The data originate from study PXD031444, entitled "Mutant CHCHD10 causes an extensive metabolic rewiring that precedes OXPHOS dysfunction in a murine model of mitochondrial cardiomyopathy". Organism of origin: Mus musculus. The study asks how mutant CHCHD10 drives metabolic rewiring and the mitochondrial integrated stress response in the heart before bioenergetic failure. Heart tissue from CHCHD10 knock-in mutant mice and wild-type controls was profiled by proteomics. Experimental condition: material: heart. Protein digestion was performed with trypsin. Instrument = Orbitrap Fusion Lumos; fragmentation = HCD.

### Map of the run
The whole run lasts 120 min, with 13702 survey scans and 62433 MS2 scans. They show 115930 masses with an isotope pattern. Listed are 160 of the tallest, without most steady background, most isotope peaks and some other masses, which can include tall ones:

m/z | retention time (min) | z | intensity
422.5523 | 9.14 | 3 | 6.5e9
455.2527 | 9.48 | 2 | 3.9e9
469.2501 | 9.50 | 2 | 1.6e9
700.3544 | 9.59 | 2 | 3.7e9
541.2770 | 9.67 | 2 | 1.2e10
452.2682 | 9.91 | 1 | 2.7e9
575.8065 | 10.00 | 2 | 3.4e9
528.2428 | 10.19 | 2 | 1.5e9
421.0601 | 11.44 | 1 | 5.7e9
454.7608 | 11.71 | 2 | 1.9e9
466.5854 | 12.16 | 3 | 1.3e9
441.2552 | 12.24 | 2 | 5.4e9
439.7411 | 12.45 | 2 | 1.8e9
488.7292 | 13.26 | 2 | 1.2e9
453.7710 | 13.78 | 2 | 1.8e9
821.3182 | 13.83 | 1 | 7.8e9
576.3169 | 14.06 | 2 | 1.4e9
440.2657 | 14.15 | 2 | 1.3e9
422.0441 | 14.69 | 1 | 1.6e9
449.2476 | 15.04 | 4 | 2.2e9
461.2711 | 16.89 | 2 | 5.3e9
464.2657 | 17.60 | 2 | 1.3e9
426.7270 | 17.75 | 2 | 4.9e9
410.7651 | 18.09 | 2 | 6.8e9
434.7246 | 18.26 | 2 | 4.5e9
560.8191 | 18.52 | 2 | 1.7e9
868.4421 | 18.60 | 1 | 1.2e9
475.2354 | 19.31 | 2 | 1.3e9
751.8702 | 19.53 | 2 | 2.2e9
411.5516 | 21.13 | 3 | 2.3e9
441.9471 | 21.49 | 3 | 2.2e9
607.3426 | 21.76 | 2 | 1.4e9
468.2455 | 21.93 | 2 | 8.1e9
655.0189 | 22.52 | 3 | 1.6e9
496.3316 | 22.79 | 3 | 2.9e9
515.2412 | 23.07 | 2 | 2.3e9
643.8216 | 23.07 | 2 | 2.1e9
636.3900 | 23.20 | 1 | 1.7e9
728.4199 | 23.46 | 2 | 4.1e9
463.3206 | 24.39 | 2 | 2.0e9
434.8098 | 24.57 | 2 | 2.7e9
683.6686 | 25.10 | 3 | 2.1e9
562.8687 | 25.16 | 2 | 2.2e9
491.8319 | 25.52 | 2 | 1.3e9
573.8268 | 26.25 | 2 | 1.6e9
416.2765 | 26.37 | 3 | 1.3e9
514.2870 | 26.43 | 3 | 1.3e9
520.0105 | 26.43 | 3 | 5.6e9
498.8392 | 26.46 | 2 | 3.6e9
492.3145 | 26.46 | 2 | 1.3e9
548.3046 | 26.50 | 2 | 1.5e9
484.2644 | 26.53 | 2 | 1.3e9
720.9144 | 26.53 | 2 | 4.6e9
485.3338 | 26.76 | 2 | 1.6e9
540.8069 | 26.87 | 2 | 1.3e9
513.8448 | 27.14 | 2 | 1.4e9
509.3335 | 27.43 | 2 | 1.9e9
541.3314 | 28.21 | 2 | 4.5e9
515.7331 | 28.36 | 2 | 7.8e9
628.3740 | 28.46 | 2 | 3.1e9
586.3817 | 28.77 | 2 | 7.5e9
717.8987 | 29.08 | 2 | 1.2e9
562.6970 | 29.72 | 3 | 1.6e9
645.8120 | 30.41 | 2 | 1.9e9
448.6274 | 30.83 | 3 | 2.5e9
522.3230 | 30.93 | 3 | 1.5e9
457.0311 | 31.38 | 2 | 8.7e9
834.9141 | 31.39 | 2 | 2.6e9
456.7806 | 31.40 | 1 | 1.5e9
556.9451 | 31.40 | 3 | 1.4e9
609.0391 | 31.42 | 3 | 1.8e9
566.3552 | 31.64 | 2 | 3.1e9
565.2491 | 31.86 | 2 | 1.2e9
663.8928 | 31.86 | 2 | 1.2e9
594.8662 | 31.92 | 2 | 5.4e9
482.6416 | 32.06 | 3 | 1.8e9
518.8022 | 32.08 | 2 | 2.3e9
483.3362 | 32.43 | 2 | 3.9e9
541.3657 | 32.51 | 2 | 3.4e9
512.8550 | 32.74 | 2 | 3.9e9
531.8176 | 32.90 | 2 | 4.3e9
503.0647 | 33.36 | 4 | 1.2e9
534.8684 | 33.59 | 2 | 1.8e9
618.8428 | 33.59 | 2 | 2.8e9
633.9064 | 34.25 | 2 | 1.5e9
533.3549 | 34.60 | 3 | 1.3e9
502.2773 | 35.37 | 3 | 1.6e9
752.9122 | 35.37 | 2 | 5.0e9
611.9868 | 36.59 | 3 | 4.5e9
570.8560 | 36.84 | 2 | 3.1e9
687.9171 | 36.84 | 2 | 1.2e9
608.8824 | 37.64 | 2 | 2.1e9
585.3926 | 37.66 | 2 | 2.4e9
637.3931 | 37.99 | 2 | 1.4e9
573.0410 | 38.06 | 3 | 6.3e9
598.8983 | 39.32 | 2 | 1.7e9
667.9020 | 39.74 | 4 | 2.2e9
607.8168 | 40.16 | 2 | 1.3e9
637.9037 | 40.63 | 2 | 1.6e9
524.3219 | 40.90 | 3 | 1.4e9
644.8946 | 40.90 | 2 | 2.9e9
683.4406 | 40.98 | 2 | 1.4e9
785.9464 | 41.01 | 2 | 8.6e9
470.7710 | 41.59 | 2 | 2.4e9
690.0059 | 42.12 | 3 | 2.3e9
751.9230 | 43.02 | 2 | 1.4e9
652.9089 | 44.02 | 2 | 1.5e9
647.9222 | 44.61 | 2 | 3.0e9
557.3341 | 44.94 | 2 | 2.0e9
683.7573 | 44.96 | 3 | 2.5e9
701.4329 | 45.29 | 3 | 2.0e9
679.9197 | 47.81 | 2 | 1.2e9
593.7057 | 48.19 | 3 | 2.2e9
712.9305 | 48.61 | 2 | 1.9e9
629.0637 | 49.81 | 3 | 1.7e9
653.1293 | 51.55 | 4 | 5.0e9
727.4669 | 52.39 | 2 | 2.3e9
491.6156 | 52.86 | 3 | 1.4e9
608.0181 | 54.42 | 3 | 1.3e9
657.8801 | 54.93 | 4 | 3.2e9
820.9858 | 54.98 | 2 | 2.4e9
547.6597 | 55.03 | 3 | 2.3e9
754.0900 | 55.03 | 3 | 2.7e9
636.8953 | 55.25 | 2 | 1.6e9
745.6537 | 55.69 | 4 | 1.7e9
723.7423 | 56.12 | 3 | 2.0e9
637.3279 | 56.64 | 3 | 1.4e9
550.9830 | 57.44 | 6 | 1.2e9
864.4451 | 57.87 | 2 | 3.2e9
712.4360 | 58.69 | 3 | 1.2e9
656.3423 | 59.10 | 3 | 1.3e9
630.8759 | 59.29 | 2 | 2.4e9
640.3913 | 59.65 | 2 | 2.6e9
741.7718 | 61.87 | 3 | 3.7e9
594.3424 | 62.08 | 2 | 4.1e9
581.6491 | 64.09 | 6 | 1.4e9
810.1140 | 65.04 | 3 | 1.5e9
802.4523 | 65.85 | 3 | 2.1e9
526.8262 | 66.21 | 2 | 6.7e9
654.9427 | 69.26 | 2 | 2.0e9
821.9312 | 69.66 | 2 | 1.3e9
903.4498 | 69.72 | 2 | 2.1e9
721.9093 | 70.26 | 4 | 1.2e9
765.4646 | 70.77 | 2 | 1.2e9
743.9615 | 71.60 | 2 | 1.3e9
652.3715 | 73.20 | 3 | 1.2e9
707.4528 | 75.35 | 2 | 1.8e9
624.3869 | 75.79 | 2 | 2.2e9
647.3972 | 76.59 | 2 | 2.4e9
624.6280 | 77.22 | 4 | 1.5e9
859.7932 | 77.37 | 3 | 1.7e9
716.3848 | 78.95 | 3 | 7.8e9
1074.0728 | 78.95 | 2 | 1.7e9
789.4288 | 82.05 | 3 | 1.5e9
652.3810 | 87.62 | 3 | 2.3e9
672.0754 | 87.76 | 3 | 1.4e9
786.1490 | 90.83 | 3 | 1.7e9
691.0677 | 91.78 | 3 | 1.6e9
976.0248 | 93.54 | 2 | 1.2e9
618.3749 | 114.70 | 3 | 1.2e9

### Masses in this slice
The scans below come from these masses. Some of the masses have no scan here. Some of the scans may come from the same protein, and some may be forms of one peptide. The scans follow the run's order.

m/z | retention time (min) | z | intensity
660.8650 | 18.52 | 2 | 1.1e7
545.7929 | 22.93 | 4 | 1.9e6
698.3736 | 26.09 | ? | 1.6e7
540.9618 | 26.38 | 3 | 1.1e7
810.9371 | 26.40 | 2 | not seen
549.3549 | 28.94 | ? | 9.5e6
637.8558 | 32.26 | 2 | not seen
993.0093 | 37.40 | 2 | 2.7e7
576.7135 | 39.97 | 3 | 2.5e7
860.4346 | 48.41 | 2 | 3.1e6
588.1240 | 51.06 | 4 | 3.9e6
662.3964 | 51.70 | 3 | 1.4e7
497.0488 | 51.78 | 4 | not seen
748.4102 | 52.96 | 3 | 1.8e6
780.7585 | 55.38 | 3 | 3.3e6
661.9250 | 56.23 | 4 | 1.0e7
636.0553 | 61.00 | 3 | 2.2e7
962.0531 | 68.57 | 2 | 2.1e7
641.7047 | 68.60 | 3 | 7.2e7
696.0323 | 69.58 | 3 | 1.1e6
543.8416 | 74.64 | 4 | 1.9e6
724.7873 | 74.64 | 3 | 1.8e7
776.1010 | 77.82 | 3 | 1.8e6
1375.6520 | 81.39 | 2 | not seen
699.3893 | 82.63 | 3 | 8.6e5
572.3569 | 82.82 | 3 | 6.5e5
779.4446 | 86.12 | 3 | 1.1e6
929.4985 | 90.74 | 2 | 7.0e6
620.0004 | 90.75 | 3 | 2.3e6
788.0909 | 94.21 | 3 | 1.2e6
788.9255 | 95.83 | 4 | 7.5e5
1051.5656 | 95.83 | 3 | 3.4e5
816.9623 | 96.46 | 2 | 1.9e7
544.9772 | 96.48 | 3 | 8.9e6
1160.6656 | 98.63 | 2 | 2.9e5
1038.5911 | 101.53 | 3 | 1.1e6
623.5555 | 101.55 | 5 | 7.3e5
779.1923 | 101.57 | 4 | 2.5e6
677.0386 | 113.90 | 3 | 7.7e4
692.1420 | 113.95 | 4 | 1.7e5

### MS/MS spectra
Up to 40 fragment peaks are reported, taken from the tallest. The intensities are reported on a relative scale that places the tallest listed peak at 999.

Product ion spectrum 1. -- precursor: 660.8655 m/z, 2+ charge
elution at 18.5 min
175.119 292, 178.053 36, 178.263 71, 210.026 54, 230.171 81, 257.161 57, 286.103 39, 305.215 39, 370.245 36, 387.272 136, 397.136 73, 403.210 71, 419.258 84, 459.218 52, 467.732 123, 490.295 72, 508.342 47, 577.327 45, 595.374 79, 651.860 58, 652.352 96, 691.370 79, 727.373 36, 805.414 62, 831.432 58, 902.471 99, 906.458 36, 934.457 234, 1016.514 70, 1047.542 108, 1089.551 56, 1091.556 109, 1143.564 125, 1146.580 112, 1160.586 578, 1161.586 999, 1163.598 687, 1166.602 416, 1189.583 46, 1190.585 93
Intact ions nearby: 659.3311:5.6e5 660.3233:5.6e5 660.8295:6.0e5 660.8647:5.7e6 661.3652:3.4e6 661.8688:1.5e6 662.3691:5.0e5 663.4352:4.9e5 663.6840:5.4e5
Fragment annotation: y1 at 175.119 | y3 at 387.272 | y7 at 831.432 | y8 at 902.471 | b1 at 419.258 | b2 at 490.295 | b3 at 577.327 | b4 at 691.370 | b5 at 805.414 | b6 at 934.457 | b7 at 1047.542 | y2-NH3 at 257.161 | y3-NH3 at 370.245 | y6-NH3 at 727.373 | a6 at 906.458 | prec-H2O++ at 651.860 | prec-NH3++ at 652.352 | intact tag at 305.215
First choice: [TMTpro]-NASNNELVR (99%)
From: Small ribosomal subunit protein eS8 (Rps8, P62242)

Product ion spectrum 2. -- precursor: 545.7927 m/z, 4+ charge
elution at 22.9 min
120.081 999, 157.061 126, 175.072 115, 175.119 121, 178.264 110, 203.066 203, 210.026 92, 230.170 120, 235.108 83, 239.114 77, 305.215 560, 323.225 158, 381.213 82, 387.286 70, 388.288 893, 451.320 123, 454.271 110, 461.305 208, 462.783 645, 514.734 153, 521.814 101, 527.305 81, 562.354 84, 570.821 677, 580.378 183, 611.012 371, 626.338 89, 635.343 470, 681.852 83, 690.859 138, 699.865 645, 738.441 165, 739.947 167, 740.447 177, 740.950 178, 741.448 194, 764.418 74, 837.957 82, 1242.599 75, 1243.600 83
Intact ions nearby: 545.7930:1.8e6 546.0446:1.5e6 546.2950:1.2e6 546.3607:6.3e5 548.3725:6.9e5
Fragment annotation: y1 at 175.119 | y5++ at 462.783 | y6++ at 527.305 | y7++ at 570.821 | y8++ at 635.343 | y9++ at 699.865 | y10+++ at 611.012 | b2 at 203.066 | y5-NH3++ at 454.271 | y8-H2O++ at 626.338 | y9-H2O++ at 690.859 | a2 at 175.072 | internal K[TMTpro]E at 562.354 | internal FK[TMTpro] at 580.378 | imm. F at 120.081 | intact tag at 305.215
First choice: SDFK[TMTpro]EESEPGYK[TMTpro]R (99%)
From: Glutamine--tRNA ligase (Qars1, Q8BML9)

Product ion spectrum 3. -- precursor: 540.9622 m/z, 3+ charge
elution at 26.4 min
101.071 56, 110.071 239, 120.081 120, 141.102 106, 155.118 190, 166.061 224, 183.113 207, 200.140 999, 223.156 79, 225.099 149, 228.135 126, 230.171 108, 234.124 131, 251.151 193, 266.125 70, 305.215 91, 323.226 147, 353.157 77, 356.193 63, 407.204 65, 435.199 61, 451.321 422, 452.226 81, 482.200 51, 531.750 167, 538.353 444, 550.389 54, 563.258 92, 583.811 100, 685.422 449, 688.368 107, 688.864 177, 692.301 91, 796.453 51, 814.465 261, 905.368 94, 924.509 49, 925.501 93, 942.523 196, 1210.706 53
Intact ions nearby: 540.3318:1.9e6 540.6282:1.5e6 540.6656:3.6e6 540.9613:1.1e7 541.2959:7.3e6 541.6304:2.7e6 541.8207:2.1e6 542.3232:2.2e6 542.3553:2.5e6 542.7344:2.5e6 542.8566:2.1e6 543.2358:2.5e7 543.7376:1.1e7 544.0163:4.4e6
Fragment annotation: y1 at 451.321 | y2 at 538.353 | y3 at 685.422 | y4 at 814.465 | y5 at 942.523 | y7++ at 583.811 | b2 at 228.135 | b3 at 356.193 | y4-H2O at 796.453 | y5-H2O at 924.509 | y5-NH3 at 925.501 | y9-H2O++ at 688.368 | y9-NH3++ at 688.864 | a2 at 200.140 | internal SH at 225.099 | internal HQ at 266.125 | internal SHQ at 353.157 | internal QVSH at 452.226 | internal SHQE at 482.200 | imm. Q at 101.071 | imm. H at 110.071 | imm. F at 120.081 | intact tag at 305.215
First choice: NIQVSHQEFSK[TMTpro] (99%)
From: Programmed cell death 6-interacting protein (Pdcd6ip, Q9WU78)

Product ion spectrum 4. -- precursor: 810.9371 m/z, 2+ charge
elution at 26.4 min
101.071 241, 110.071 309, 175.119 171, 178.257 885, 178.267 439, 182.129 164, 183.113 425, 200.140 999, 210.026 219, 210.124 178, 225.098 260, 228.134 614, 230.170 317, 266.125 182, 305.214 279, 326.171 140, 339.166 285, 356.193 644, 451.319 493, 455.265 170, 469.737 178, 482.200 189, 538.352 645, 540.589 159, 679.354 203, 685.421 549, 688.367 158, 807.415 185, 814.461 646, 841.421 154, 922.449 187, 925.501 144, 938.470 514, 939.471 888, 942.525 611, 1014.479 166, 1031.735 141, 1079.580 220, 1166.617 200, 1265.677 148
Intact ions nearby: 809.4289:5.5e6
The same neutral mass as scan 3, in a different charge state and at about the same time. Recurring here: scan 3's b2, b3, y1, y2, y3, y4 and y5.
Fragment annotation: y1 at 451.319 | y2 at 538.352 | y3 at 685.421 | y4 at 814.461 | y5 at 942.525 | y6 at 1079.580 | y7 at 1166.617 | y8 at 1265.677 | b2 at 228.134 | b3 at 356.193 | b4 at 455.265 | b6 at 679.354 | b7 at 807.415 | y5-NH3 at 925.501 | y9-H2O++ at 688.367 | b2-H2O at 210.124 | b3-NH3 at 339.166 | a2 at 200.140 | internal SH at 225.098 | internal HQ at 266.125 | internal SHQE at 482.200 | imm. Q at 101.071 | imm. H at 110.071 | intact tag at 305.214
First choice: NIQVSHQEFSK[TMTpro] (99%)
From: Programmed cell death 6-interacting protein (Pdcd6ip, Q9WU78)

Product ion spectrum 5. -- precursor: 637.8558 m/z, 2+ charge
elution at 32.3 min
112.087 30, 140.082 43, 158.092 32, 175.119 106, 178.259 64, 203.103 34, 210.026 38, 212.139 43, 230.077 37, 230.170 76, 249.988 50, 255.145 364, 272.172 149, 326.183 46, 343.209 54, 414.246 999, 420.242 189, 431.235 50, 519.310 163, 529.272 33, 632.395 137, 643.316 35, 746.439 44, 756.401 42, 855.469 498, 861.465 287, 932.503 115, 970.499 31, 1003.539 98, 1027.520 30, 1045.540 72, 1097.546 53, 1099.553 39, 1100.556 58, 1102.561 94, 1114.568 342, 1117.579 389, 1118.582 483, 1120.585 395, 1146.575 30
Fragment annotation: y1 at 175.119 | y2 at 272.172 | y3 at 343.209 | y4 at 414.246 | y5 at 529.272 | y6 at 643.316 | y7 at 756.401 | y8 at 855.469 | b1 at 420.242 | b2 at 519.310 | b3 at 632.395 | b4 at 746.439 | b5 at 861.465 | b6 at 932.503 | b7 at 1003.539 | y1-NH3 at 158.092 | y2-NH3 at 255.145 | y3-NH3 at 326.183 | internal ND at 230.077 | imm. R-NH3 at 112.087
First choice: [TMTpro]-DVLNDAAPR (99%)
From: Glutamine--tRNA ligase (Qars1, Q8BML9)

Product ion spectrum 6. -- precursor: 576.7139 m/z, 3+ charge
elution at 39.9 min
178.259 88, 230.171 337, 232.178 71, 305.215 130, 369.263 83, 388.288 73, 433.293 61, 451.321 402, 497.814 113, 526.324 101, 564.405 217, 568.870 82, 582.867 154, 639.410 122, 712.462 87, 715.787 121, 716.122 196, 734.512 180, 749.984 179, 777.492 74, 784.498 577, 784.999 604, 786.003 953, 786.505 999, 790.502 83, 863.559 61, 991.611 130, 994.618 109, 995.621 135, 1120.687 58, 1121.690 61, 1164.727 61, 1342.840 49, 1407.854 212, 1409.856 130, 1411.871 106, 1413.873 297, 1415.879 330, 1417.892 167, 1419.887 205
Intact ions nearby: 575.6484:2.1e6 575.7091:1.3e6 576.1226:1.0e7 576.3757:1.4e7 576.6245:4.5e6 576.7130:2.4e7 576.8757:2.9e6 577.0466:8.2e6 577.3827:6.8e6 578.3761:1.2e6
Fragment annotation: y1 at 451.321 | y2 at 564.405 | y4 at 734.512 | y5 at 863.559 | y6 at 991.611 | b1++ at 369.263 | b2++ at 433.293 | b3 at 994.618 | b3++ at 497.814 | b4++ at 526.324 | b5 at 1164.727 | b5++ at 582.867 | b6++ at 639.410 | intact tag at 305.215 | b3 13C at 995.621
First choice: [TMTpro]-K[TMTpro]QEGLLK[TMTpro] (99%)
From: Programmed cell death 6-interacting protein (Pdcd6ip, Q9WU78)

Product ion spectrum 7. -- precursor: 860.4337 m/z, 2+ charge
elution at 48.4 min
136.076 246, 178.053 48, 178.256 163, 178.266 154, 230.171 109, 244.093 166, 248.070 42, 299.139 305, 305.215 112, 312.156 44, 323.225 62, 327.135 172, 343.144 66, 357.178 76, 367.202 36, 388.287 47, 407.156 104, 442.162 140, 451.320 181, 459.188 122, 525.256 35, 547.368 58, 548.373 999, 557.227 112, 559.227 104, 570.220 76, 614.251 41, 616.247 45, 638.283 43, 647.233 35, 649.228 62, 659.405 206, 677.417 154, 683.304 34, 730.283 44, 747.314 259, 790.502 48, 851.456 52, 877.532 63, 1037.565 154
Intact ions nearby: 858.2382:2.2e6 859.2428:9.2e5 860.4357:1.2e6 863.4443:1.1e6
Fragment annotation: y1 at 451.320 | y2 at 548.373 | y3 at 677.417 | y4 at 790.502 | y5 at 877.532 | y6 at 1037.565 | b2 at 327.135 | b3 at 442.162 | b4 at 570.220 | b5 at 683.304 | y3-H2O at 659.405 | a2 at 299.139 | internal DQ at 244.093 | internal C[Carbamidomethyl]S at 248.070 | internal DQI at 357.178 | internal YDQ at 407.156 | imm. Y at 136.076 | intact tag at 305.215
First choice: YYDQIC[Carbamidomethyl]SIEPK[TMTpro] (99%)
From: Programmed cell death 6-interacting protein (Pdcd6ip, Q9WU78)

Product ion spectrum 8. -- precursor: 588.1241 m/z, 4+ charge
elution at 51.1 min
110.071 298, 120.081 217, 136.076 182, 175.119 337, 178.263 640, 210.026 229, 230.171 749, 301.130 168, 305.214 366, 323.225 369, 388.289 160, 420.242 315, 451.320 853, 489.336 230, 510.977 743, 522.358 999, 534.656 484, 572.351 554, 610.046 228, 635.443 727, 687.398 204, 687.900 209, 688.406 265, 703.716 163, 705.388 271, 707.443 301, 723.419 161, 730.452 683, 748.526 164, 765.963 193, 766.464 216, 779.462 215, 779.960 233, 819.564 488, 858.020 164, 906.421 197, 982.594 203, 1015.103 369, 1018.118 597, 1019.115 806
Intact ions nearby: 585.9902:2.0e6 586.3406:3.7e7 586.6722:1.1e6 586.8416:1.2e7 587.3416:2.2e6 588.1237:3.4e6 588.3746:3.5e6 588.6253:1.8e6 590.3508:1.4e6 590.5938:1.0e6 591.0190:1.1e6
Fragment annotation: y1 at 451.320 | y2 at 522.358 | y3 at 635.443 | y4 at 748.526 | y5 at 819.564 | b1 at 420.242 | b5++ at 765.963 | b5+++ at 510.977 | b6+++ at 534.656 | b7++ at 858.020 | b7+++ at 572.351 | b8+++ at 610.046 | intact tag at 305.214 | b5++ 13C at 766.464
First choice: [TMTpro]-DK[TMTpro]MK[TMTpro]DAIIAK[TMTpro] (99%)
From: Programmed cell death 6-interacting protein (Pdcd6ip, Q9WU78)

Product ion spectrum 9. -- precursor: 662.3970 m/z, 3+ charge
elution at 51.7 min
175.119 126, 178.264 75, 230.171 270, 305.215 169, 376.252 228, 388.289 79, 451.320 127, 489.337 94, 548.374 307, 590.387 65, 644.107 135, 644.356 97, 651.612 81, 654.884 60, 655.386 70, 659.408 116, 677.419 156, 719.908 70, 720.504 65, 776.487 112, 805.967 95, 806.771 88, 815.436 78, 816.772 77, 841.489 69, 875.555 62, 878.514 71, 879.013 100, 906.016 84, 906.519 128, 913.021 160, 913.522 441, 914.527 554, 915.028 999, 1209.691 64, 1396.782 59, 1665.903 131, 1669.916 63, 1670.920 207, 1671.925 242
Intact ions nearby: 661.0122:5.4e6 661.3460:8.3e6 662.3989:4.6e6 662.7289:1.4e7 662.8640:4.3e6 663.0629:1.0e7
Fragment annotation: y1 at 451.320 | y2 at 548.374 | y7 at 1209.691 | b1 at 376.252 | b2 at 489.337 | b3 at 590.387 | b4 at 677.419 | b5 at 776.487 | b6 at 875.555 | b9++ at 654.884 | b4-H2O at 659.408 | intact tag at 305.215 | b9++ 13C at 655.386
First choice: [TMTpro]-ALTSVVNYREPK[TMTpro] (99%)
From: Cullin-2 (Cul2, Q9D4H8)

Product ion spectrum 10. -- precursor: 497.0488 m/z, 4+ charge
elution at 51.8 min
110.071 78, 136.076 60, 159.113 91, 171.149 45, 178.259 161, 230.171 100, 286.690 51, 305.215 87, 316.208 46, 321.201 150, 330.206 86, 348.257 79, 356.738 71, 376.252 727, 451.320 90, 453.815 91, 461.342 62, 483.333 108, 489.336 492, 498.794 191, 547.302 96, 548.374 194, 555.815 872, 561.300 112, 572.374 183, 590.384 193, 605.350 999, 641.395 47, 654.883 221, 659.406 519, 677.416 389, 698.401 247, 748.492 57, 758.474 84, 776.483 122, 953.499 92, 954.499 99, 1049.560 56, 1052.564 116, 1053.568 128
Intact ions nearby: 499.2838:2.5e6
The same neutral mass as scan 9, in a different charge state and at about the same time. Shared peaks include scan 9's b1, b2, b3, b4, b5, b9++, y1 and y2.
Fragment annotation: y1 at 451.320 | y2 at 548.374 | y5++ at 498.794 | y6++ at 555.815 | y7++ at 605.350 | y9++ at 698.401 | b1 at 376.252 | b2 at 489.336 | b3 at 590.384 | b4 at 677.416 | b5 at 776.483 | b9++ at 654.883 | y3-H2O++ at 330.206 | y6-NH3++ at 547.302 | b3-H2O at 572.374 | b4-H2O at 659.406 | b5-H2O at 758.474 | a1 at 348.257 | a2 at 461.342 | a5 at 748.492 | imm. Y at 136.076 | intact tag at 305.215
First choice: [TMTpro]-ALTSVVNYREPK[TMTpro] (99%)
From: Cullin-2 (Cul2, Q9D4H8)

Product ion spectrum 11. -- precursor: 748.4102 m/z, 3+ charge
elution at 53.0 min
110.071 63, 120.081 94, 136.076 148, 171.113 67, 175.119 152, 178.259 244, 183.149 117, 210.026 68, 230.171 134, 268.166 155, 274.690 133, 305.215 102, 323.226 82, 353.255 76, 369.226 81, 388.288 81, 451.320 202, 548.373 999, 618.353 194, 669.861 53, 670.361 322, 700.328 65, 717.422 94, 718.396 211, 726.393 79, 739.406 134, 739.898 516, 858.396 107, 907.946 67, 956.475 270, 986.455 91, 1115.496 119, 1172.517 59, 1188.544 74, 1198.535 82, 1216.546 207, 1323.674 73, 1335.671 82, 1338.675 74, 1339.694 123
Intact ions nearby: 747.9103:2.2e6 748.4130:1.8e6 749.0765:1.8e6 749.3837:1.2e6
Fragment annotation: y1 at 451.320 | y2 at 548.373 | y2++ at 274.690 | b6 at 700.328 | b8 at 858.396 | b9 at 986.455 | b10 at 1115.496 | b11 at 1216.546 | b11-H2O at 1198.535 | a11 at 1188.544 | internal PIG at 268.166 | intact tag at 305.215
First choice: RLEGEDSAQETPIGLVPK[TMTpro] (90%)
From: Phosphoenolpyruvate carboxykinase [GTP], mitochondrial (Pck2, Q8BH04)

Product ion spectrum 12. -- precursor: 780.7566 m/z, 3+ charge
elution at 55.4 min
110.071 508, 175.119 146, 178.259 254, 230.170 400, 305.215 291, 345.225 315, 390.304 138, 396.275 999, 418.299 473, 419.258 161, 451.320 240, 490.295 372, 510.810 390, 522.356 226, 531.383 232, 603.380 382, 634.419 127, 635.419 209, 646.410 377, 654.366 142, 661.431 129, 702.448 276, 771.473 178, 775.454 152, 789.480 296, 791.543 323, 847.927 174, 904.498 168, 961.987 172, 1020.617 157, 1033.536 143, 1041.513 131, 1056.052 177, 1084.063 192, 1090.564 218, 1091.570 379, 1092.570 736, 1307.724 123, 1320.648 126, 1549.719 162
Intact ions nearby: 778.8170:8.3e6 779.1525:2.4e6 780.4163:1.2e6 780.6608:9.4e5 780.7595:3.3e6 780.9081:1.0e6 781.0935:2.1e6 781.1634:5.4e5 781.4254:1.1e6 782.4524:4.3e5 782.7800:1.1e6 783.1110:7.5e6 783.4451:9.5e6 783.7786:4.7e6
Fragment annotation: y1 at 451.320 | y2 at 522.356 | y4 at 791.543 | y4++ at 396.275 | y6 at 1020.617 | y6++ at 510.810 | y9 at 1307.724 | y9++ at 654.366 | y12++ at 847.927 | y14++ at 961.987 | b1 at 418.299 | b2 at 531.383 | b3 at 646.410 | b4 at 775.454 | b5 at 904.498 | b6 at 1033.536 | b9 at 1320.648 | b11 at 1549.719 | y3-NH3 at 661.431 | a1 at 390.304 | intact tag at 305.215
First choice: [TMTpro]-LLDEEEATDNDLRAK[TMTpro] (99%)
From: Programmed cell death 6-interacting protein (Pdcd6ip, Q9WU78)

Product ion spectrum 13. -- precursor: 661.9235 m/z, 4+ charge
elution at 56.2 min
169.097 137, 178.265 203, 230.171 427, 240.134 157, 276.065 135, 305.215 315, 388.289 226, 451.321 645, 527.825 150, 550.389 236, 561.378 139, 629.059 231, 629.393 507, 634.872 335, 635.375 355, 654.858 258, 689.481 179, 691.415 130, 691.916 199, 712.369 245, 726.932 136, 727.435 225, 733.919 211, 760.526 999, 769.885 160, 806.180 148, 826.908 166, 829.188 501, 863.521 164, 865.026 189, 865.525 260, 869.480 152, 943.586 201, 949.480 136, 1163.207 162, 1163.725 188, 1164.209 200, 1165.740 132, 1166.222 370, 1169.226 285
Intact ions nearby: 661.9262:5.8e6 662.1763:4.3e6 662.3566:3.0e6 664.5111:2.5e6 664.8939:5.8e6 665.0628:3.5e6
Fragment annotation: y1 at 451.321 | y2 at 550.389 | y4 at 760.526 | b4++ at 527.825 | b6++ at 634.872 | b7++ at 691.415 | b8++ at 726.932 | b9+++ at 629.059 | intact tag at 305.215 | b9+++ 13C at 629.393 | b6++ 13C at 635.375 | b7++ 13C at 691.916 | b8++ 13C at 727.435
First choice: [TMTpro]-K[TMTpro]TSEVDLAK[TMTpro]PLVK[TMTpro] (99%)
From: Programmed cell death 6-interacting protein (Pdcd6ip, Q9WU78)

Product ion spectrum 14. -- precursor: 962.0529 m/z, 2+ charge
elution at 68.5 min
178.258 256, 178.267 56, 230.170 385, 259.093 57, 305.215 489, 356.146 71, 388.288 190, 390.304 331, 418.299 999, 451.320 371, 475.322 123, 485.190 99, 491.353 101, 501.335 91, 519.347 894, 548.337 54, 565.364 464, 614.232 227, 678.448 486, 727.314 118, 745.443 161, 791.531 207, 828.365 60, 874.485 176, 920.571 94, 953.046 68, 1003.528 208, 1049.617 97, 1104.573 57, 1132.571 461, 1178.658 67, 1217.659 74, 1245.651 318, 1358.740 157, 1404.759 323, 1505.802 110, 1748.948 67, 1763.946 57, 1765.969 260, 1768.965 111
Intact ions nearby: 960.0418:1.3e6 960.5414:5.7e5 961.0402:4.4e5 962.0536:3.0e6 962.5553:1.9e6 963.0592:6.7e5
Fragment annotation: y1 at 451.320 | y2 at 565.364 | y3 at 678.448 | y4 at 791.531 | y5 at 920.571 | y6 at 1049.617 | y7 at 1178.658 | y9 at 1404.759 | y10 at 1505.802 | b1 at 418.299 | b2 at 519.347 | b4 at 745.443 | b5 at 874.485 | b6 at 1003.528 | b7 at 1132.571 | b8 at 1245.651 | b9 at 1358.740 | y2-NH3 at 548.337 | b2-H2O at 501.335 | a1 at 390.304 | a2 at 491.353 | a7 at 1104.573 | a8 at 1217.659 | prec-H2O++ at 953.046 | internal EE at 259.093 | internal PEE at 356.146 | internal PEEE at 485.190 | internal PEEEE at 614.232 | internal PEEEEI at 727.314 | intact tag at 305.215
First choice: [TMTpro]-LTPEEEEILNK[TMTpro] (99%)
From: Small ribosomal subunit protein eS8 (Rps8, P62242)

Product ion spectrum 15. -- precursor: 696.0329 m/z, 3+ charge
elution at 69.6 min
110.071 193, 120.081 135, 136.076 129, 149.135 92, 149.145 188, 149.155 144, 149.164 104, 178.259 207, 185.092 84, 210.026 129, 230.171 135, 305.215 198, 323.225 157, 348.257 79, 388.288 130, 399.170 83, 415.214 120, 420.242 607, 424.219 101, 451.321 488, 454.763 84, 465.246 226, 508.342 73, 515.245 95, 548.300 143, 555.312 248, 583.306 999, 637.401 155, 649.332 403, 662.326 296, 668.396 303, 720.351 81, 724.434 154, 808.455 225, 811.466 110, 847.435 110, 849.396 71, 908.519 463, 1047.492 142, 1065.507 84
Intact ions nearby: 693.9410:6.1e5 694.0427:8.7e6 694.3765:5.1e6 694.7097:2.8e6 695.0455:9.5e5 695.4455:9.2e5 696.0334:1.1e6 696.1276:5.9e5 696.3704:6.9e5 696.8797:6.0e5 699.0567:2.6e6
Fragment annotation: y1 at 451.321 | y2 at 637.401 | y3 at 724.434 | y4 at 811.466 | y5 at 908.519 | y5++ at 454.763 | b1 at 465.246 | b3 at 649.332 | b5 at 847.435 | b7 at 1065.507 | b7-H2O at 1047.492 | intact tag at 305.215
First choice: [TMTpro]-C[Carbamidomethyl]PSPTMSLPSSWK[TMTpro] (90%)
From: Synaptopodin (Synpo, Q8CC35)

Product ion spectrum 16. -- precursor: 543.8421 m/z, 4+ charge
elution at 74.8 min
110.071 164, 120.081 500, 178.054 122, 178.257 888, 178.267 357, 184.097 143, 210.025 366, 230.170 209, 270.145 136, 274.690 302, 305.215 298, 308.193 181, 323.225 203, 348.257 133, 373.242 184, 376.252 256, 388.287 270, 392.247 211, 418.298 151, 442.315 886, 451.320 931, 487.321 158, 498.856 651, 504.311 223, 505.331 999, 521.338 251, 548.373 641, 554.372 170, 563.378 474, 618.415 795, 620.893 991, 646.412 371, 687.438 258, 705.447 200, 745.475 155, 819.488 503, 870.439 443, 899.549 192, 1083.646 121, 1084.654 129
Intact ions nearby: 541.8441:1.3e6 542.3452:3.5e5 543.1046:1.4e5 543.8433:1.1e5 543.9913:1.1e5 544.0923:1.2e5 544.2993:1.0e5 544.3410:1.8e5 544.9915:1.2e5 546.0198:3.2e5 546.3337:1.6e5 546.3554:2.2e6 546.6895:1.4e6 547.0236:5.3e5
Fragment annotation: y1 at 451.320 | y2++ at 442.315 | y3++ at 498.856 | y4++ at 563.378 | y5++ at 620.893 | b1 at 392.247 | b2 at 505.331 | b3 at 618.415 | b4 at 705.447 | b5 at 819.488 | y4-H2O++ at 554.372 | b2-H2O at 487.321 | b4-H2O at 687.438 | intact tag at 305.215
First choice: [TMTpro]-SLLSNLDEIK[TMTpro]K[TMTpro] (99%)
From: Programmed cell death 6-interacting protein (Pdcd6ip, Q9WU78)

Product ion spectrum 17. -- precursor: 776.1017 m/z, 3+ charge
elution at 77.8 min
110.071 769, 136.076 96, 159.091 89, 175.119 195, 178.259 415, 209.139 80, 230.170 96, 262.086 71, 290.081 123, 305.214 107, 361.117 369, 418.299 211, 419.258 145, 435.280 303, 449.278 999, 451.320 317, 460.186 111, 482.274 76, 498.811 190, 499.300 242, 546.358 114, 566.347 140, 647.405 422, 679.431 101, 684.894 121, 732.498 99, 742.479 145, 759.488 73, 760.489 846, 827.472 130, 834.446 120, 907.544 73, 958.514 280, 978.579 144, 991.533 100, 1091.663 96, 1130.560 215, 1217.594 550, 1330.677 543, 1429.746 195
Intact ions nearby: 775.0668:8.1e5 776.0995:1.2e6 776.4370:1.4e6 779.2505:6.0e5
Fragment annotation: y1 at 175.119 | y5 at 499.300 | y8 at 827.472 | y9 at 958.514 | y11 at 1130.560 | y12 at 1217.594 | y13 at 1330.677 | y14 at 1429.746 | b1 at 418.299 | b2 at 546.358 | b3 at 647.405 | b4 at 760.489 | b5++ at 449.278 | b6++ at 498.811 | b10++ at 684.894 | y5-NH3 at 482.274 | b4-H2O at 742.479 | a4 at 732.498 | imm. H at 110.071 | intact tag at 305.214
First choice: [TMTpro]-IQTLHVLSGDMSQLPAGVR (99%)
From: Phosphoenolpyruvate carboxykinase [GTP], mitochondrial (Pck2, Q8BH04)

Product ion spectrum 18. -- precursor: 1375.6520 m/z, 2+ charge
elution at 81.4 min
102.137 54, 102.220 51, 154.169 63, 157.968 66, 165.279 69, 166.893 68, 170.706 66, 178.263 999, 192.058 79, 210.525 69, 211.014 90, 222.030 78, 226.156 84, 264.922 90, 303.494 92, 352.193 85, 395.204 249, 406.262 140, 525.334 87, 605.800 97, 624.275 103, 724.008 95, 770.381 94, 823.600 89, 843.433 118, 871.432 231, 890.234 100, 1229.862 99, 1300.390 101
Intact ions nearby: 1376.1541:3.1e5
Fragment annotation: y3 at 395.204 | y5 at 624.275 | b1 at 406.262 | b4 at 770.381 | b5 at 871.432 | a2 at 525.334 | a5 at 843.433
First choice: [TMTpro]-TFC[Carbamidomethyl]GTPEYLAPEVLEDNDYGR (90%)
From: RAC-beta serine/threonine-protein kinase (Akt2, Q60823) (or a close relative)

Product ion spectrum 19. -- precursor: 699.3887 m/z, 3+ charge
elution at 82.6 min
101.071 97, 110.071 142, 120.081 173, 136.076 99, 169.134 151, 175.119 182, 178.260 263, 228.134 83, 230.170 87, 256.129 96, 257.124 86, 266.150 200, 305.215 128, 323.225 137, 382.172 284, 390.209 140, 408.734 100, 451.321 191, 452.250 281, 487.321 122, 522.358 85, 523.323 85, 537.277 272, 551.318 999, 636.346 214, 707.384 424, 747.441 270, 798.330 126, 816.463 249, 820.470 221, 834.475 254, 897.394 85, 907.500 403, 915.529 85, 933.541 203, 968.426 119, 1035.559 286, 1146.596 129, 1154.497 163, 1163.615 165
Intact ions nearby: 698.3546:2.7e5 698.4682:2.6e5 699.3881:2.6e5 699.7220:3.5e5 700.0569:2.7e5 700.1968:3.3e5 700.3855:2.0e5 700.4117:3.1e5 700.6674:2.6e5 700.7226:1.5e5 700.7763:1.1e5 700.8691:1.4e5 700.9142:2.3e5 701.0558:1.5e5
Fragment annotation: y1 at 175.119 | y3 at 390.209 | y4 at 537.277 | y5 at 636.346 | y6 at 707.384 | y7 at 820.470 | y8 at 907.500 | y9 at 1035.559 | y10 at 1163.615 | b1 at 452.250 | b2 at 551.318 | b4 at 747.441 | b5 at 834.475 | b6 at 933.541 | y10-NH3 at 1146.596 | b2-CH4SO at 487.321 | b5-H2O at 816.463 | b6-H2O at 915.529 | a2 at 523.323 | internal VQ at 228.134 | internal QQ at 257.124 | imm. Q at 101.071 | imm. F at 120.081 | intact tag at 305.215
First choice: [TMTpro]-M[Oxidation]VPVSVQQSLAVFSQR (99%)
From: Programmed cell death 6-interacting protein (Pdcd6ip, Q9WU78)

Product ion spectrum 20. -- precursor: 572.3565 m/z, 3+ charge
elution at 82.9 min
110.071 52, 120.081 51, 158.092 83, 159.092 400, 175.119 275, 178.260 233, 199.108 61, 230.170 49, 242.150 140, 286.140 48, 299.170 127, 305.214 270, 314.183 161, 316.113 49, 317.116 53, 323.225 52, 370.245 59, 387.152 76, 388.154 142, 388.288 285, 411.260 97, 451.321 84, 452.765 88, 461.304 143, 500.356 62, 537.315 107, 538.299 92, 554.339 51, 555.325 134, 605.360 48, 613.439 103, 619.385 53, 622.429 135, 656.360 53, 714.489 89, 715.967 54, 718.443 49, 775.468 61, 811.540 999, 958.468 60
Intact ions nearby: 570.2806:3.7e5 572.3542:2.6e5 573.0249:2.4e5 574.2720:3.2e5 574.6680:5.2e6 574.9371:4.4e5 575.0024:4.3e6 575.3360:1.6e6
Fragment annotation: y1 at 175.119 | y4 at 500.356 | y5 at 613.439 | y6 at 714.489 | y7 at 811.540 | y8++ at 622.429 | b3 at 286.140 | b5++ at 452.765 | y1-NH3 at 158.092 | internal PT at 199.108 | internal PTLV at 411.260 | internal WK[TMTpro] at 619.385 | imm. W at 159.092 | intact tag at 305.214
First choice: DGIWK[TMTpro]PTLVILR (99%)
From: Actin-related protein 2/3 complex subunit 1A (Arpc1a, Q9R0Q6)

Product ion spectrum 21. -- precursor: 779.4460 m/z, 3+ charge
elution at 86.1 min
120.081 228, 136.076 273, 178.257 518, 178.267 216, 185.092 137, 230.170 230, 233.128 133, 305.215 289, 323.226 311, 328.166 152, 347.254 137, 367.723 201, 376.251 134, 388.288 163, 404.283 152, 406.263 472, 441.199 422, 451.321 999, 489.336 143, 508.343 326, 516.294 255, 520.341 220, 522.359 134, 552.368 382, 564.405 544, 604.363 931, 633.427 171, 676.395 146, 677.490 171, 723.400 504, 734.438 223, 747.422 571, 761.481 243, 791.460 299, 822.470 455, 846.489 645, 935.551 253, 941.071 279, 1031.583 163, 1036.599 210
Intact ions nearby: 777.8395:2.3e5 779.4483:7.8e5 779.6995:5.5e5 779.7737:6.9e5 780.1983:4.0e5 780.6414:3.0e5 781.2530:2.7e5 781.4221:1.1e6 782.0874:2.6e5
Fragment annotation: y1 at 451.321 | y2 at 564.405 | y3 at 677.490 | b1 at 406.263 | b4 at 723.400 | b5 at 822.470 | b6 at 935.551 | b7 at 1036.599 | imm. Y at 136.076 | intact tag at 305.215
First choice: [TMTpro]-TPGYVITPYTM[Oxidation]DLLK[TMTpro] (99%)
From: Glutamine--tRNA ligase (Qars1, Q8BML9)

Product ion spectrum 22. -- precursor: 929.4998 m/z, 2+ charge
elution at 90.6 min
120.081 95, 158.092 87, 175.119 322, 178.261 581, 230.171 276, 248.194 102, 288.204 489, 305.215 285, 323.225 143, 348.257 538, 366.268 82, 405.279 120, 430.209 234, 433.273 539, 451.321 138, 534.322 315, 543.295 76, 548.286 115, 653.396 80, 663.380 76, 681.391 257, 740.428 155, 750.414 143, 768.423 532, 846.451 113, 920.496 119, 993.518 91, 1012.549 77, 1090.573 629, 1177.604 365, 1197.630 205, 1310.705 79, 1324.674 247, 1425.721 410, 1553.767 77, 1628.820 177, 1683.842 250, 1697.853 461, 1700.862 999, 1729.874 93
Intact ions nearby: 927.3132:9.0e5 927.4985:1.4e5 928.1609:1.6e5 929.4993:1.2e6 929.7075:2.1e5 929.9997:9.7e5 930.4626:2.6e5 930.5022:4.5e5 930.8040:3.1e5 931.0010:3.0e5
Fragment annotation: y1 at 175.119 | y2 at 288.204 | y4 at 548.286 | y7 at 846.451 | y8 at 993.518 | y9 at 1090.573 | y10 at 1177.604 | y11 at 1324.674 | y12 at 1425.721 | b1 at 433.273 | b2 at 534.322 | b3 at 681.391 | b4 at 768.423 | b6 at 1012.549 | b8 at 1197.630 | b9 at 1310.705 | y1-NH3 at 158.092 | b3-H2O at 663.380 | b4-H2O at 750.414 | b11-NH3 at 1553.767 | a1 at 405.279 | a3 at 653.396 | a4 at 740.428 | prec-H2O++ at 920.496 | internal PFGQ at 430.209 | internal PFGQI at 543.295 | imm. F at 120.081 | intact tag at 305.215
First choice: [TMTpro]-QTFSPFGQIMEIR (99%)
From: Cytotoxic granule associated RNA binding protein TIA1 (Tia1, P52912) (or a close relative)

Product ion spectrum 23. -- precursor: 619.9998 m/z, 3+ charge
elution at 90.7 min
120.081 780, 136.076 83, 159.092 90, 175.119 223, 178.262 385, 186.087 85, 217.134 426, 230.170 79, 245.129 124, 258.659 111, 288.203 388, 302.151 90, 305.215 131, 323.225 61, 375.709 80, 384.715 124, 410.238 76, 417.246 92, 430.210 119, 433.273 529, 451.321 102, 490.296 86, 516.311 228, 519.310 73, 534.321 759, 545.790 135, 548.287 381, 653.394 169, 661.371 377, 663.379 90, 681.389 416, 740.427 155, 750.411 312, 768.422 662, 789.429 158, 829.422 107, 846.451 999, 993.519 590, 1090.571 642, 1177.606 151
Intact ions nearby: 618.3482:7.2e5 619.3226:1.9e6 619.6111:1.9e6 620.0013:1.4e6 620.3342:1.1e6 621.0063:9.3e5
Same neutral mass as scan 22, at another charge and at about the same time. Recurring here: that scan's b4, y1, y2, y4, y7, y8, y9 and y10.
Fragment annotation: y1 at 175.119 | y2 at 288.203 | y3 at 417.246 | y4 at 548.287 | y5 at 661.371 | y6 at 789.429 | y7 at 846.451 | y8 at 993.519 | y9 at 1090.571 | y9++ at 545.790 | y10 at 1177.606 | b1 at 433.273 | b2 at 534.321 | b3 at 681.389 | b4 at 768.422 | y7-NH3 at 829.422 | b2-H2O at 516.311 | b3-H2O at 663.379 | b4-H2O at 750.411 | a3 at 653.394 | a4 at 740.427 | internal GQ at 186.087 | internal PF-CO at 217.134 | internal PF at 245.129 | internal PFG at 302.151 | internal PFGQ at 430.210 | imm. F at 120.081 | intact tag at 305.215
First choice: [TMTpro]-QTFSPFGQIMEIR (99%)
From: Cytotoxic granule associated RNA binding protein TIA1 (Tia1, P52912) (or a close relative)

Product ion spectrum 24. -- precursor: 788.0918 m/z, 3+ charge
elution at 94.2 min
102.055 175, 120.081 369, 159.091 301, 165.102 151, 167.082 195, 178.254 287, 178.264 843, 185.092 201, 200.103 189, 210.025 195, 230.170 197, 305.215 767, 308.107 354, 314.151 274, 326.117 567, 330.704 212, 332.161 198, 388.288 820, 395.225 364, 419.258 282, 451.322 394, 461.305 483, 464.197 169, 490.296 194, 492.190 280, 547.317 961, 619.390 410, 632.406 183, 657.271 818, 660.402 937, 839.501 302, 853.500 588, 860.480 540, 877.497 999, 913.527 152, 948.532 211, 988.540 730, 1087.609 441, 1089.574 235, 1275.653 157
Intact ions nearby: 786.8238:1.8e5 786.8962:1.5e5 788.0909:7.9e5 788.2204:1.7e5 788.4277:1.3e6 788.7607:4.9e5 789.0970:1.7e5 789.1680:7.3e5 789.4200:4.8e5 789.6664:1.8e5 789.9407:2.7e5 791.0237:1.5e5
Fragment annotation: y2 at 326.117 | y5 at 657.271 | y6 at 1089.574 | y7 at 1275.653 | b1 at 419.258 | b2 at 490.296 | b3 at 547.317 | b4 at 660.402 | b6 at 860.480 | b7 at 988.540 | b8 at 1087.609 | b10++ at 853.500 | y2-H2O at 308.107 | a4 at 632.406 | internal PS-H2O at 167.082 | internal PS at 185.092 | internal AQ at 200.103 | internal PSF-H2O at 314.151 | internal PSF at 332.161 | internal PSFC[Carbamidomethyl] at 492.190 | internal WK[TMTpro] at 619.390 | imm. E at 102.055 | imm. F at 120.081 | imm. W at 159.091 | intact tag at 305.215
First choice: [TMTpro]-NAGIEAQVWK[TMTpro]PSFC[Carbamidomethyl]F (99%)
From: Synaptopodin (Synpo, Q8CC35)

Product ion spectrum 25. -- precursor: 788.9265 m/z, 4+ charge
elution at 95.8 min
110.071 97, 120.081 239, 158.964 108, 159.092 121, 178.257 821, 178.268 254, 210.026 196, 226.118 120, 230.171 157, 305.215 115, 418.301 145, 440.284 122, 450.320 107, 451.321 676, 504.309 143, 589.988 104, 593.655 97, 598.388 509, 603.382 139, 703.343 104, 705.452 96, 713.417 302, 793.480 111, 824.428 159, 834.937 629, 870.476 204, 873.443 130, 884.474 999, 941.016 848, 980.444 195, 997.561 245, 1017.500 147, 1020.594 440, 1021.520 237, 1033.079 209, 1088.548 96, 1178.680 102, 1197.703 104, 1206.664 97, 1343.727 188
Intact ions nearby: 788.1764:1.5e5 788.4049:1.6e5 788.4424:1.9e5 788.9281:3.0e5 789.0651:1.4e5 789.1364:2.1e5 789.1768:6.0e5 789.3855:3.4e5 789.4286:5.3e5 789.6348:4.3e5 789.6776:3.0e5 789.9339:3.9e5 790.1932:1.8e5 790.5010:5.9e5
Fragment annotation: y1 at 451.321 | y2 at 598.388 | y3 at 713.417 | y4 at 873.443 | y6 at 1017.500 | y7 at 1088.548 | b4 at 705.452 | b7 at 1020.594 | b8 at 1206.664 | b9 at 1343.727 | b12++ at 834.937 | b13++ at 884.474 | b14++ at 941.016 | b15++ at 997.561 | b16++ at 1033.079 | a8 at 1178.680 | imm. H at 110.071 | imm. F at 120.081 | imm. W at 159.092 | intact tag at 305.215
First choice: [TMTpro]-STVLSLDWHPNNVLLAAGSC[Carbamidomethyl]DFK[TMTpro] (99%)
From: Actin-related protein 2/3 complex subunit 1A (Arpc1a, Q9R0Q6) (or a close relative)

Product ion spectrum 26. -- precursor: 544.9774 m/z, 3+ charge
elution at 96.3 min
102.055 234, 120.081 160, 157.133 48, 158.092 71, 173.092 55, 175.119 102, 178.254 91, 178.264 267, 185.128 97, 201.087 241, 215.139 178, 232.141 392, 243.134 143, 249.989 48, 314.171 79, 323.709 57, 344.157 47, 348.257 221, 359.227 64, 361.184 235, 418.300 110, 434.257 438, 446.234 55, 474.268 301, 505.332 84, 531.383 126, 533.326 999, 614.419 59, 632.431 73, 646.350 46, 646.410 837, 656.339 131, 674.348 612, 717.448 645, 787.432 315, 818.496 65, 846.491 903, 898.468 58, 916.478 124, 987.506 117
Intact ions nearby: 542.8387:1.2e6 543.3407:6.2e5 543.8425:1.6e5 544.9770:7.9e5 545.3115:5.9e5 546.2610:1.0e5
Fragment annotation: y1 at 175.119 | y2 at 232.141 | y3 at 361.184 | y4 at 474.268 | y6 at 674.348 | y7 at 787.432 | y8 at 916.478 | y9 at 987.506 | b1 at 434.257 | b2 at 533.326 | b3 at 646.410 | b4 at 717.448 | b5 at 846.491 | y1-NH3 at 158.092 | y3-NH3 at 344.157 | y6-H2O at 656.339 | y8-H2O at 898.468 | a2 at 505.332 | a5 at 818.496 | internal LA-CO at 157.133 | internal AE-CO at 173.092 | internal LA at 185.128 | internal AE at 201.087 | internal EL-CO at 215.139 | internal EL at 243.134 | internal LAE at 314.171 | imm. E at 102.055
First choice: [TMTpro]-EVLAELEALEGR (99%)
From: Phosphoenolpyruvate carboxykinase [GTP], mitochondrial (Pck2, Q8BH04)

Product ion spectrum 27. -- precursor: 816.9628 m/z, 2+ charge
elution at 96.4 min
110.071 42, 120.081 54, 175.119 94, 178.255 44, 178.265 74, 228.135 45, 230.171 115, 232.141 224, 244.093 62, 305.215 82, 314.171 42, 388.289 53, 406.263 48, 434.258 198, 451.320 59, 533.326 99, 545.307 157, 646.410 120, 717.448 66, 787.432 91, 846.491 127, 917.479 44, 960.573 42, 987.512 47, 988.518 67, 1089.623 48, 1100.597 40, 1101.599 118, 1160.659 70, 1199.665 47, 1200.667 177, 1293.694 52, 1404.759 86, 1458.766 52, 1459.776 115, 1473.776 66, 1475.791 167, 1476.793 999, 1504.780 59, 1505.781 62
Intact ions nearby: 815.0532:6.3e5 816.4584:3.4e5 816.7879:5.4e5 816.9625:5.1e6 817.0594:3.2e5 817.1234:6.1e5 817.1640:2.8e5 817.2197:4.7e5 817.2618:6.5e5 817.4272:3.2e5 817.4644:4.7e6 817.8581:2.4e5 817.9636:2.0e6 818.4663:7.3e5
Same neutral mass as scan 26, at another charge and at about the same time. The peaks in common include that scan's b2, b3, b4, b5, y1, y2, y7 and y9.
Fragment annotation: y1 at 175.119 | y2 at 232.141 | y5 at 545.307 | y7 at 787.432 | y9 at 987.512 | y10 at 1100.597 | y11 at 1199.665 | b1 at 434.258 | b2 at 533.326 | b3 at 646.410 | b4 at 717.448 | b5 at 846.491 | a1 at 406.263 | internal LAE at 314.171 | intact tag at 305.215
First choice: [TMTpro]-EVLAELEALEGR (99%)
From: Phosphoenolpyruvate carboxykinase [GTP], mitochondrial (Pck2, Q8BH04)

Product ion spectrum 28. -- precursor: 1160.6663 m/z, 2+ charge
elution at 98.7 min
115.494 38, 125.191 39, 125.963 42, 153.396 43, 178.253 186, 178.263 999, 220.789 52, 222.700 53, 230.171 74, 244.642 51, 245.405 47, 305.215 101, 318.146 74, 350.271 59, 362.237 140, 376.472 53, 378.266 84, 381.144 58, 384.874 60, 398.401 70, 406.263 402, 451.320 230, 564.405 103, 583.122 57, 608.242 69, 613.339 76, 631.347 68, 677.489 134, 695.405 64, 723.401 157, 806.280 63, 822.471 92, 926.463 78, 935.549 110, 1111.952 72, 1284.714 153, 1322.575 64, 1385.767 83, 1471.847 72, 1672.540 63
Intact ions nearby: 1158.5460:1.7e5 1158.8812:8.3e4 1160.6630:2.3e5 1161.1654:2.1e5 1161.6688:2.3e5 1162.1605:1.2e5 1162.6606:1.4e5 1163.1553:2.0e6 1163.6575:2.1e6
Compared with scan 21, this peptide measures about 16.00 Da lighter. Shared peaks include that scan's b1, b4, b5, b6, y1, y2 and y3.
Fragment annotation: y1 at 451.320 | y2 at 564.405 | y3 at 677.489 | y8 at 1284.714 | y9 at 1385.767 | b1 at 406.263 | b4 at 723.401 | b5 at 822.471 | b6 at 935.549 | a1 at 378.266 | a4 at 695.405 | internal PGY at 318.146 | internal PYTMD at 608.242 | internal PGYVIT at 631.347 | intact tag at 305.215
First choice: [TMTpro]-TPGYVITPYTMDLLK[TMTpro] (99%)
From: Glutamine--tRNA ligase (Qars1, Q8BML9)

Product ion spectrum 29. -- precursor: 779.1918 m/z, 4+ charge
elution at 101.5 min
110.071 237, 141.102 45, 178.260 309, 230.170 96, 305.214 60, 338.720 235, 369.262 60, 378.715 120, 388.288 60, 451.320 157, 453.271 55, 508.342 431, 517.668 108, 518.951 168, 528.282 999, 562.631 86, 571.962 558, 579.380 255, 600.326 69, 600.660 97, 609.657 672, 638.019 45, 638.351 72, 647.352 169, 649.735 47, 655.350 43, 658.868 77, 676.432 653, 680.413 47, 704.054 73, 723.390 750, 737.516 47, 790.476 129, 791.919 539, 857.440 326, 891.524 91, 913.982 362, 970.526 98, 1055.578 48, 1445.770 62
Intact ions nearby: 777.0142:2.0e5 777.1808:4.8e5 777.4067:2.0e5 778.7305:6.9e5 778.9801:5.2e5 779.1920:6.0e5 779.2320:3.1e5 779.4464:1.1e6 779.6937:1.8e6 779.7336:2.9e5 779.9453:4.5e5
Fragment annotation: y1 at 451.320 | y2 at 508.342 | y3 at 579.380 | y4 at 676.432 | y4++ at 338.720 | y5 at 790.476 | y6 at 891.524 | b9++ at 658.868 | b10 at 1445.770 | b10++ at 723.390 | b11++ at 791.919 | b11+++ at 528.282 | b12++ at 857.440 | b12+++ at 571.962 | b13++ at 913.982 | b13+++ at 609.657 | b14++ at 970.526 | b14+++ at 647.352 | b16++ at 1055.578 | b16+++ at 704.054 | imm. H at 110.071 | intact tag at 305.214
First choice: [TMTpro]-LARDEGWLAEHMLILGITNPAGK[TMTpro] (99%)
From: Phosphoenolpyruvate carboxykinase [GTP], mitochondrial (Pck2, Q8BH04)

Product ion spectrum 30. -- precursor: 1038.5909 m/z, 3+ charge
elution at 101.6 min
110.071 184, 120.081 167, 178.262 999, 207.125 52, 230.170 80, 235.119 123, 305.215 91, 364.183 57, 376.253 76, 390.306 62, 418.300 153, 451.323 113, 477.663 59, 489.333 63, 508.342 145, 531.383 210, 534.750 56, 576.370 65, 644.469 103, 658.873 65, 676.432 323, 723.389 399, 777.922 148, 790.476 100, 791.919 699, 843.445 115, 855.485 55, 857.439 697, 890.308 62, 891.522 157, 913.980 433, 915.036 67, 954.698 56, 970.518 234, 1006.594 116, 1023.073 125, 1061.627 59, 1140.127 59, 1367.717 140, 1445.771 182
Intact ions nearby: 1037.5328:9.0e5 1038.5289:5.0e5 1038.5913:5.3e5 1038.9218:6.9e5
The same neutral mass as scan 29, at another charge and at about the same time. Shared peaks include scan 29's b12++, b13++, b14++, y1, y2, y4, y5 and y6.
Fragment annotation: y1 at 451.323 | y2 at 508.342 | y4 at 676.432 | y5 at 790.476 | y6 at 891.522 | y8 at 1061.627 | b1 at 418.300 | b2 at 489.333 | b9++ at 658.873 | b10 at 1445.771 | b10++ at 723.389 | b11++ at 791.919 | b12++ at 857.439 | b13++ at 913.980 | b14++ at 970.518 | a1 at 390.306 | imm. H at 110.071 | intact tag at 305.215
First choice: [TMTpro]-LARDEGWLAEHMLILGITNPAGK[TMTpro] (99%)
From: Phosphoenolpyruvate carboxykinase [GTP], mitochondrial (Pck2, Q8BH04)

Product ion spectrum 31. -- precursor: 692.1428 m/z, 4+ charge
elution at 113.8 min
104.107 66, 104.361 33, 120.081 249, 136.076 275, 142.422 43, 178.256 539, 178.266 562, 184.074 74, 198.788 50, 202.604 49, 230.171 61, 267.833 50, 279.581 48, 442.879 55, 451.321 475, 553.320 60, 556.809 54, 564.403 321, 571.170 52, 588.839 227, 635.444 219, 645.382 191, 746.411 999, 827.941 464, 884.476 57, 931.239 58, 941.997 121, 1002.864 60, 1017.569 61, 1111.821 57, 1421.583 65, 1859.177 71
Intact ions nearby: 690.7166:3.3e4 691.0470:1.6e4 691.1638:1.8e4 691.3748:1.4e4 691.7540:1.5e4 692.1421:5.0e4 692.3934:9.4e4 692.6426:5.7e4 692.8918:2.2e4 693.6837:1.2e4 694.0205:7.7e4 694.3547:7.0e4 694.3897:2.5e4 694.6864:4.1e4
Fragment annotation: y1 at 451.321 | y2 at 564.403 | y3 at 635.444 | b7++ at 553.320 | b8++ at 588.839 | b9++ at 645.382 | b11++ at 746.411 | b12++ at 827.941 | b13++ at 884.476 | b14++ at 941.997 | b6-NH3 at 1017.569 | imm. F at 120.081 | imm. Y at 136.076
First choice: [TMTpro]-SRPLEFAAISDYLDTFALK[TMTpro] (99%)
From: Sorting nexin-30 (Snx30, Q8CE50)

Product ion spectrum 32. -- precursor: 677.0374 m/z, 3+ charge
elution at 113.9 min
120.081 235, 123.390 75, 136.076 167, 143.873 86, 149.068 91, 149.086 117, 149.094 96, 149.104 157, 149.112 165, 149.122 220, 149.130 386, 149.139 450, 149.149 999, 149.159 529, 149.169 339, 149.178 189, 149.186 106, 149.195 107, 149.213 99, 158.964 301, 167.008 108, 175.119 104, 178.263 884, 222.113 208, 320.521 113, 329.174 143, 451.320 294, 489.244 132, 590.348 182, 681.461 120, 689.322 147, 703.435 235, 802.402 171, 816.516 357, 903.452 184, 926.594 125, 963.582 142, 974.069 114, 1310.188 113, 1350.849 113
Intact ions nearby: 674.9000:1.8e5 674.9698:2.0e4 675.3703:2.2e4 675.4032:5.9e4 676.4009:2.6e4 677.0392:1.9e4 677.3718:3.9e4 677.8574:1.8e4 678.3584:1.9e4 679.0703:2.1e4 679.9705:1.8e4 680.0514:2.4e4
Fragment annotation: y1 at 175.119 | y4 at 489.244 | y6 at 689.322 | y7 at 802.402 | y8 at 903.452 | b3 at 590.348 | b4 at 703.435 | b5 at 816.516 | b6 at 963.582 | imm. F at 120.081 | imm. Y at 136.076
First choice: [TMTpro]-LGDLLFYTIAEGQER (99%)
From: Glutaminase liver isoform, mitochondrial (Gls2, Q571F8)

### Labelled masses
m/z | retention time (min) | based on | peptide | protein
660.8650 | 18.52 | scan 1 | [TMTpro]-NASNNELVR | Rps8
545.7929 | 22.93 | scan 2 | SDFK[TMTpro]EESEPGYK[TMTpro]R | Qars1
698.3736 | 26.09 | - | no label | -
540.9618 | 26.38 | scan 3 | NIQVSHQEFSK[TMTpro] | Pdcd6ip
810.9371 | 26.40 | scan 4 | NIQVSHQEFSK[TMTpro] | Pdcd6ip
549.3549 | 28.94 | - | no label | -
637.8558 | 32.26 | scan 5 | [TMTpro]-DVLNDAAPR | Qars1
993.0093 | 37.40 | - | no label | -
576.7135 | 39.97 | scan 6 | [TMTpro]-K[TMTpro]QEGLLK[TMTpro] | Pdcd6ip
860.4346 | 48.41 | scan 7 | YYDQIC[Carbamidomethyl]SIEPK[TMTpro] | Pdcd6ip
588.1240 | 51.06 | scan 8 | [TMTpro]-DK[TMTpro]MK[TMTpro]DAIIAK[TMTpro] | Pdcd6ip
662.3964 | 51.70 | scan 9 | [TMTpro]-ALTSVVNYREPK[TMTpro] | Cul2
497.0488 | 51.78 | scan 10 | [TMTpro]-ALTSVVNYREPK[TMTpro] | Cul2
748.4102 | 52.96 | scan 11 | RLEGEDSAQETPIGLVPK[TMTpro] | Pck2
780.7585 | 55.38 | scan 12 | [TMTpro]-LLDEEEATDNDLRAK[TMTpro] | Pdcd6ip
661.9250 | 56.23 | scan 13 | [TMTpro]-K[TMTpro]TSEVDLAK[TMTpro]PLVK[TMTpro] | Pdcd6ip
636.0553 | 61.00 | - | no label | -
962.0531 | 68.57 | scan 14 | [TMTpro]-LTPEEEEILNK[TMTpro] | Rps8
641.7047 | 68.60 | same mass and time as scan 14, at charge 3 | [TMTpro]-LTPEEEEILNK[TMTpro] | Rps8
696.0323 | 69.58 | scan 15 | [TMTpro]-C[Carbamidomethyl]PSPTMSLPSSWK[TMTpro] | Synpo
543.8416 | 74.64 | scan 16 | [TMTpro]-SLLSNLDEIK[TMTpro]K[TMTpro] | Pdcd6ip
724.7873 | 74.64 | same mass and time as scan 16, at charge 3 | [TMTpro]-SLLSNLDEIK[TMTpro]K[TMTpro] | Pdcd6ip
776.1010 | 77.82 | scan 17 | [TMTpro]-IQTLHVLSGDMSQLPAGVR | Pck2
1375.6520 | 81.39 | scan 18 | [TMTpro]-TFC[Carbamidomethyl]GTPEYLAPEVLEDNDYGR | Akt2 (or a close relative)
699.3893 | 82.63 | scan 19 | [TMTpro]-M[Oxidation]VPVSVQQSLAVFSQR | Pdcd6ip
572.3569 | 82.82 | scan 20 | DGIWK[TMTpro]PTLVILR | Arpc1a
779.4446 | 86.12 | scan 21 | [TMTpro]-TPGYVITPYTM[Oxidation]DLLK[TMTpro] | Qars1
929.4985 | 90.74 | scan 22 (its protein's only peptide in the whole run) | [TMTpro]-QTFSPFGQIMEIR | Tia1 (or a close relative) (rests on one peptide)
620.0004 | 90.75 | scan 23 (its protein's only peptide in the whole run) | [TMTpro]-QTFSPFGQIMEIR | Tia1 (or a close relative) (rests on one peptide)
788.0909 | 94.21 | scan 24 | [TMTpro]-NAGIEAQVWK[TMTpro]PSFC[Carbamidomethyl]F | Synpo
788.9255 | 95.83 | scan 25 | [TMTpro]-STVLSLDWHPNNVLLAAGSC[Carbamidomethyl]DFK[TMTpro] | Arpc1a (or a close relative)
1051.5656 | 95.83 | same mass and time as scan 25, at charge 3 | [TMTpro]-STVLSLDWHPNNVLLAAGSC[Carbamidomethyl]DFK[TMTpro] | Arpc1a (or a close relative)
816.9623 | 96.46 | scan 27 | [TMTpro]-EVLAELEALEGR | Pck2
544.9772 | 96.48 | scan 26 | [TMTpro]-EVLAELEALEGR | Pck2
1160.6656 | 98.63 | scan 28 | [TMTpro]-TPGYVITPYTMDLLK[TMTpro] | Qars1
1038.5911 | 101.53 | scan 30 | [TMTpro]-LARDEGWLAEHMLILGITNPAGK[TMTpro] | Pck2
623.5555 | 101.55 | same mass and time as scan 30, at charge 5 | [TMTpro]-LARDEGWLAEHMLILGITNPAGK[TMTpro] | Pck2
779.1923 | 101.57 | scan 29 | [TMTpro]-LARDEGWLAEHMLILGITNPAGK[TMTpro] | Pck2
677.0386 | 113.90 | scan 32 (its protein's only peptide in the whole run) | [TMTpro]-LGDLLFYTIAEGQER | Gls2 (rests on one peptide)
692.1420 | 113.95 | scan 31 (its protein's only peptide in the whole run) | [TMTpro]-SRPLEFAAISDYLDTFALK[TMTpro] | Snx30 (rests on one peptide)

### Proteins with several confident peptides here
- Scans 1 and 14: 2 peptides of Small ribosomal subunit protein eS8 (Rps8, P62242). These scans cover residues 84-92 and 129-139 of its 208 residues.
- Scans 2, 5, 21 and 28: 3 peptides of Glutamine--tRNA ligase (Qars1, Q8BML9). These scans cover residues 240-254, 559-567 and 617-629 of its 775 residues.
- Scans 3, 4, 6, 7, 8, 12, 13, 16 and 19: 8 peptides of Programmed cell death 6-interacting protein (Pdcd6ip, Q9WU78). These scans cover residues 11-23, 71-81, 206-215, 358-373, 457-471, 554-564 and 621-638 of its 869 residues.
- Scans 11, 17, 26, 27, 29 and 30: 4 peptides of Phosphoenolpyruvate carboxykinase [GTP], mitochondrial (Pck2, Q8BH04). These scans cover residues 27-45, 272-294, 561-578 and 625-636 of its 640 residues.
- Scans 15 and 24: 2 peptides of Synaptopodin (Synpo, Q8CC35). These scans cover residues 738-750 and 914-928 of its 929 residues.
- Scans 20 and 25: 2 peptides of Actin-related protein 2/3 complex subunit 1A (Arpc1a, Q9R0Q6). These scans cover residues 83-94 and 143-165 of its 370 residues. 1 of the peptides could also come from a close relative.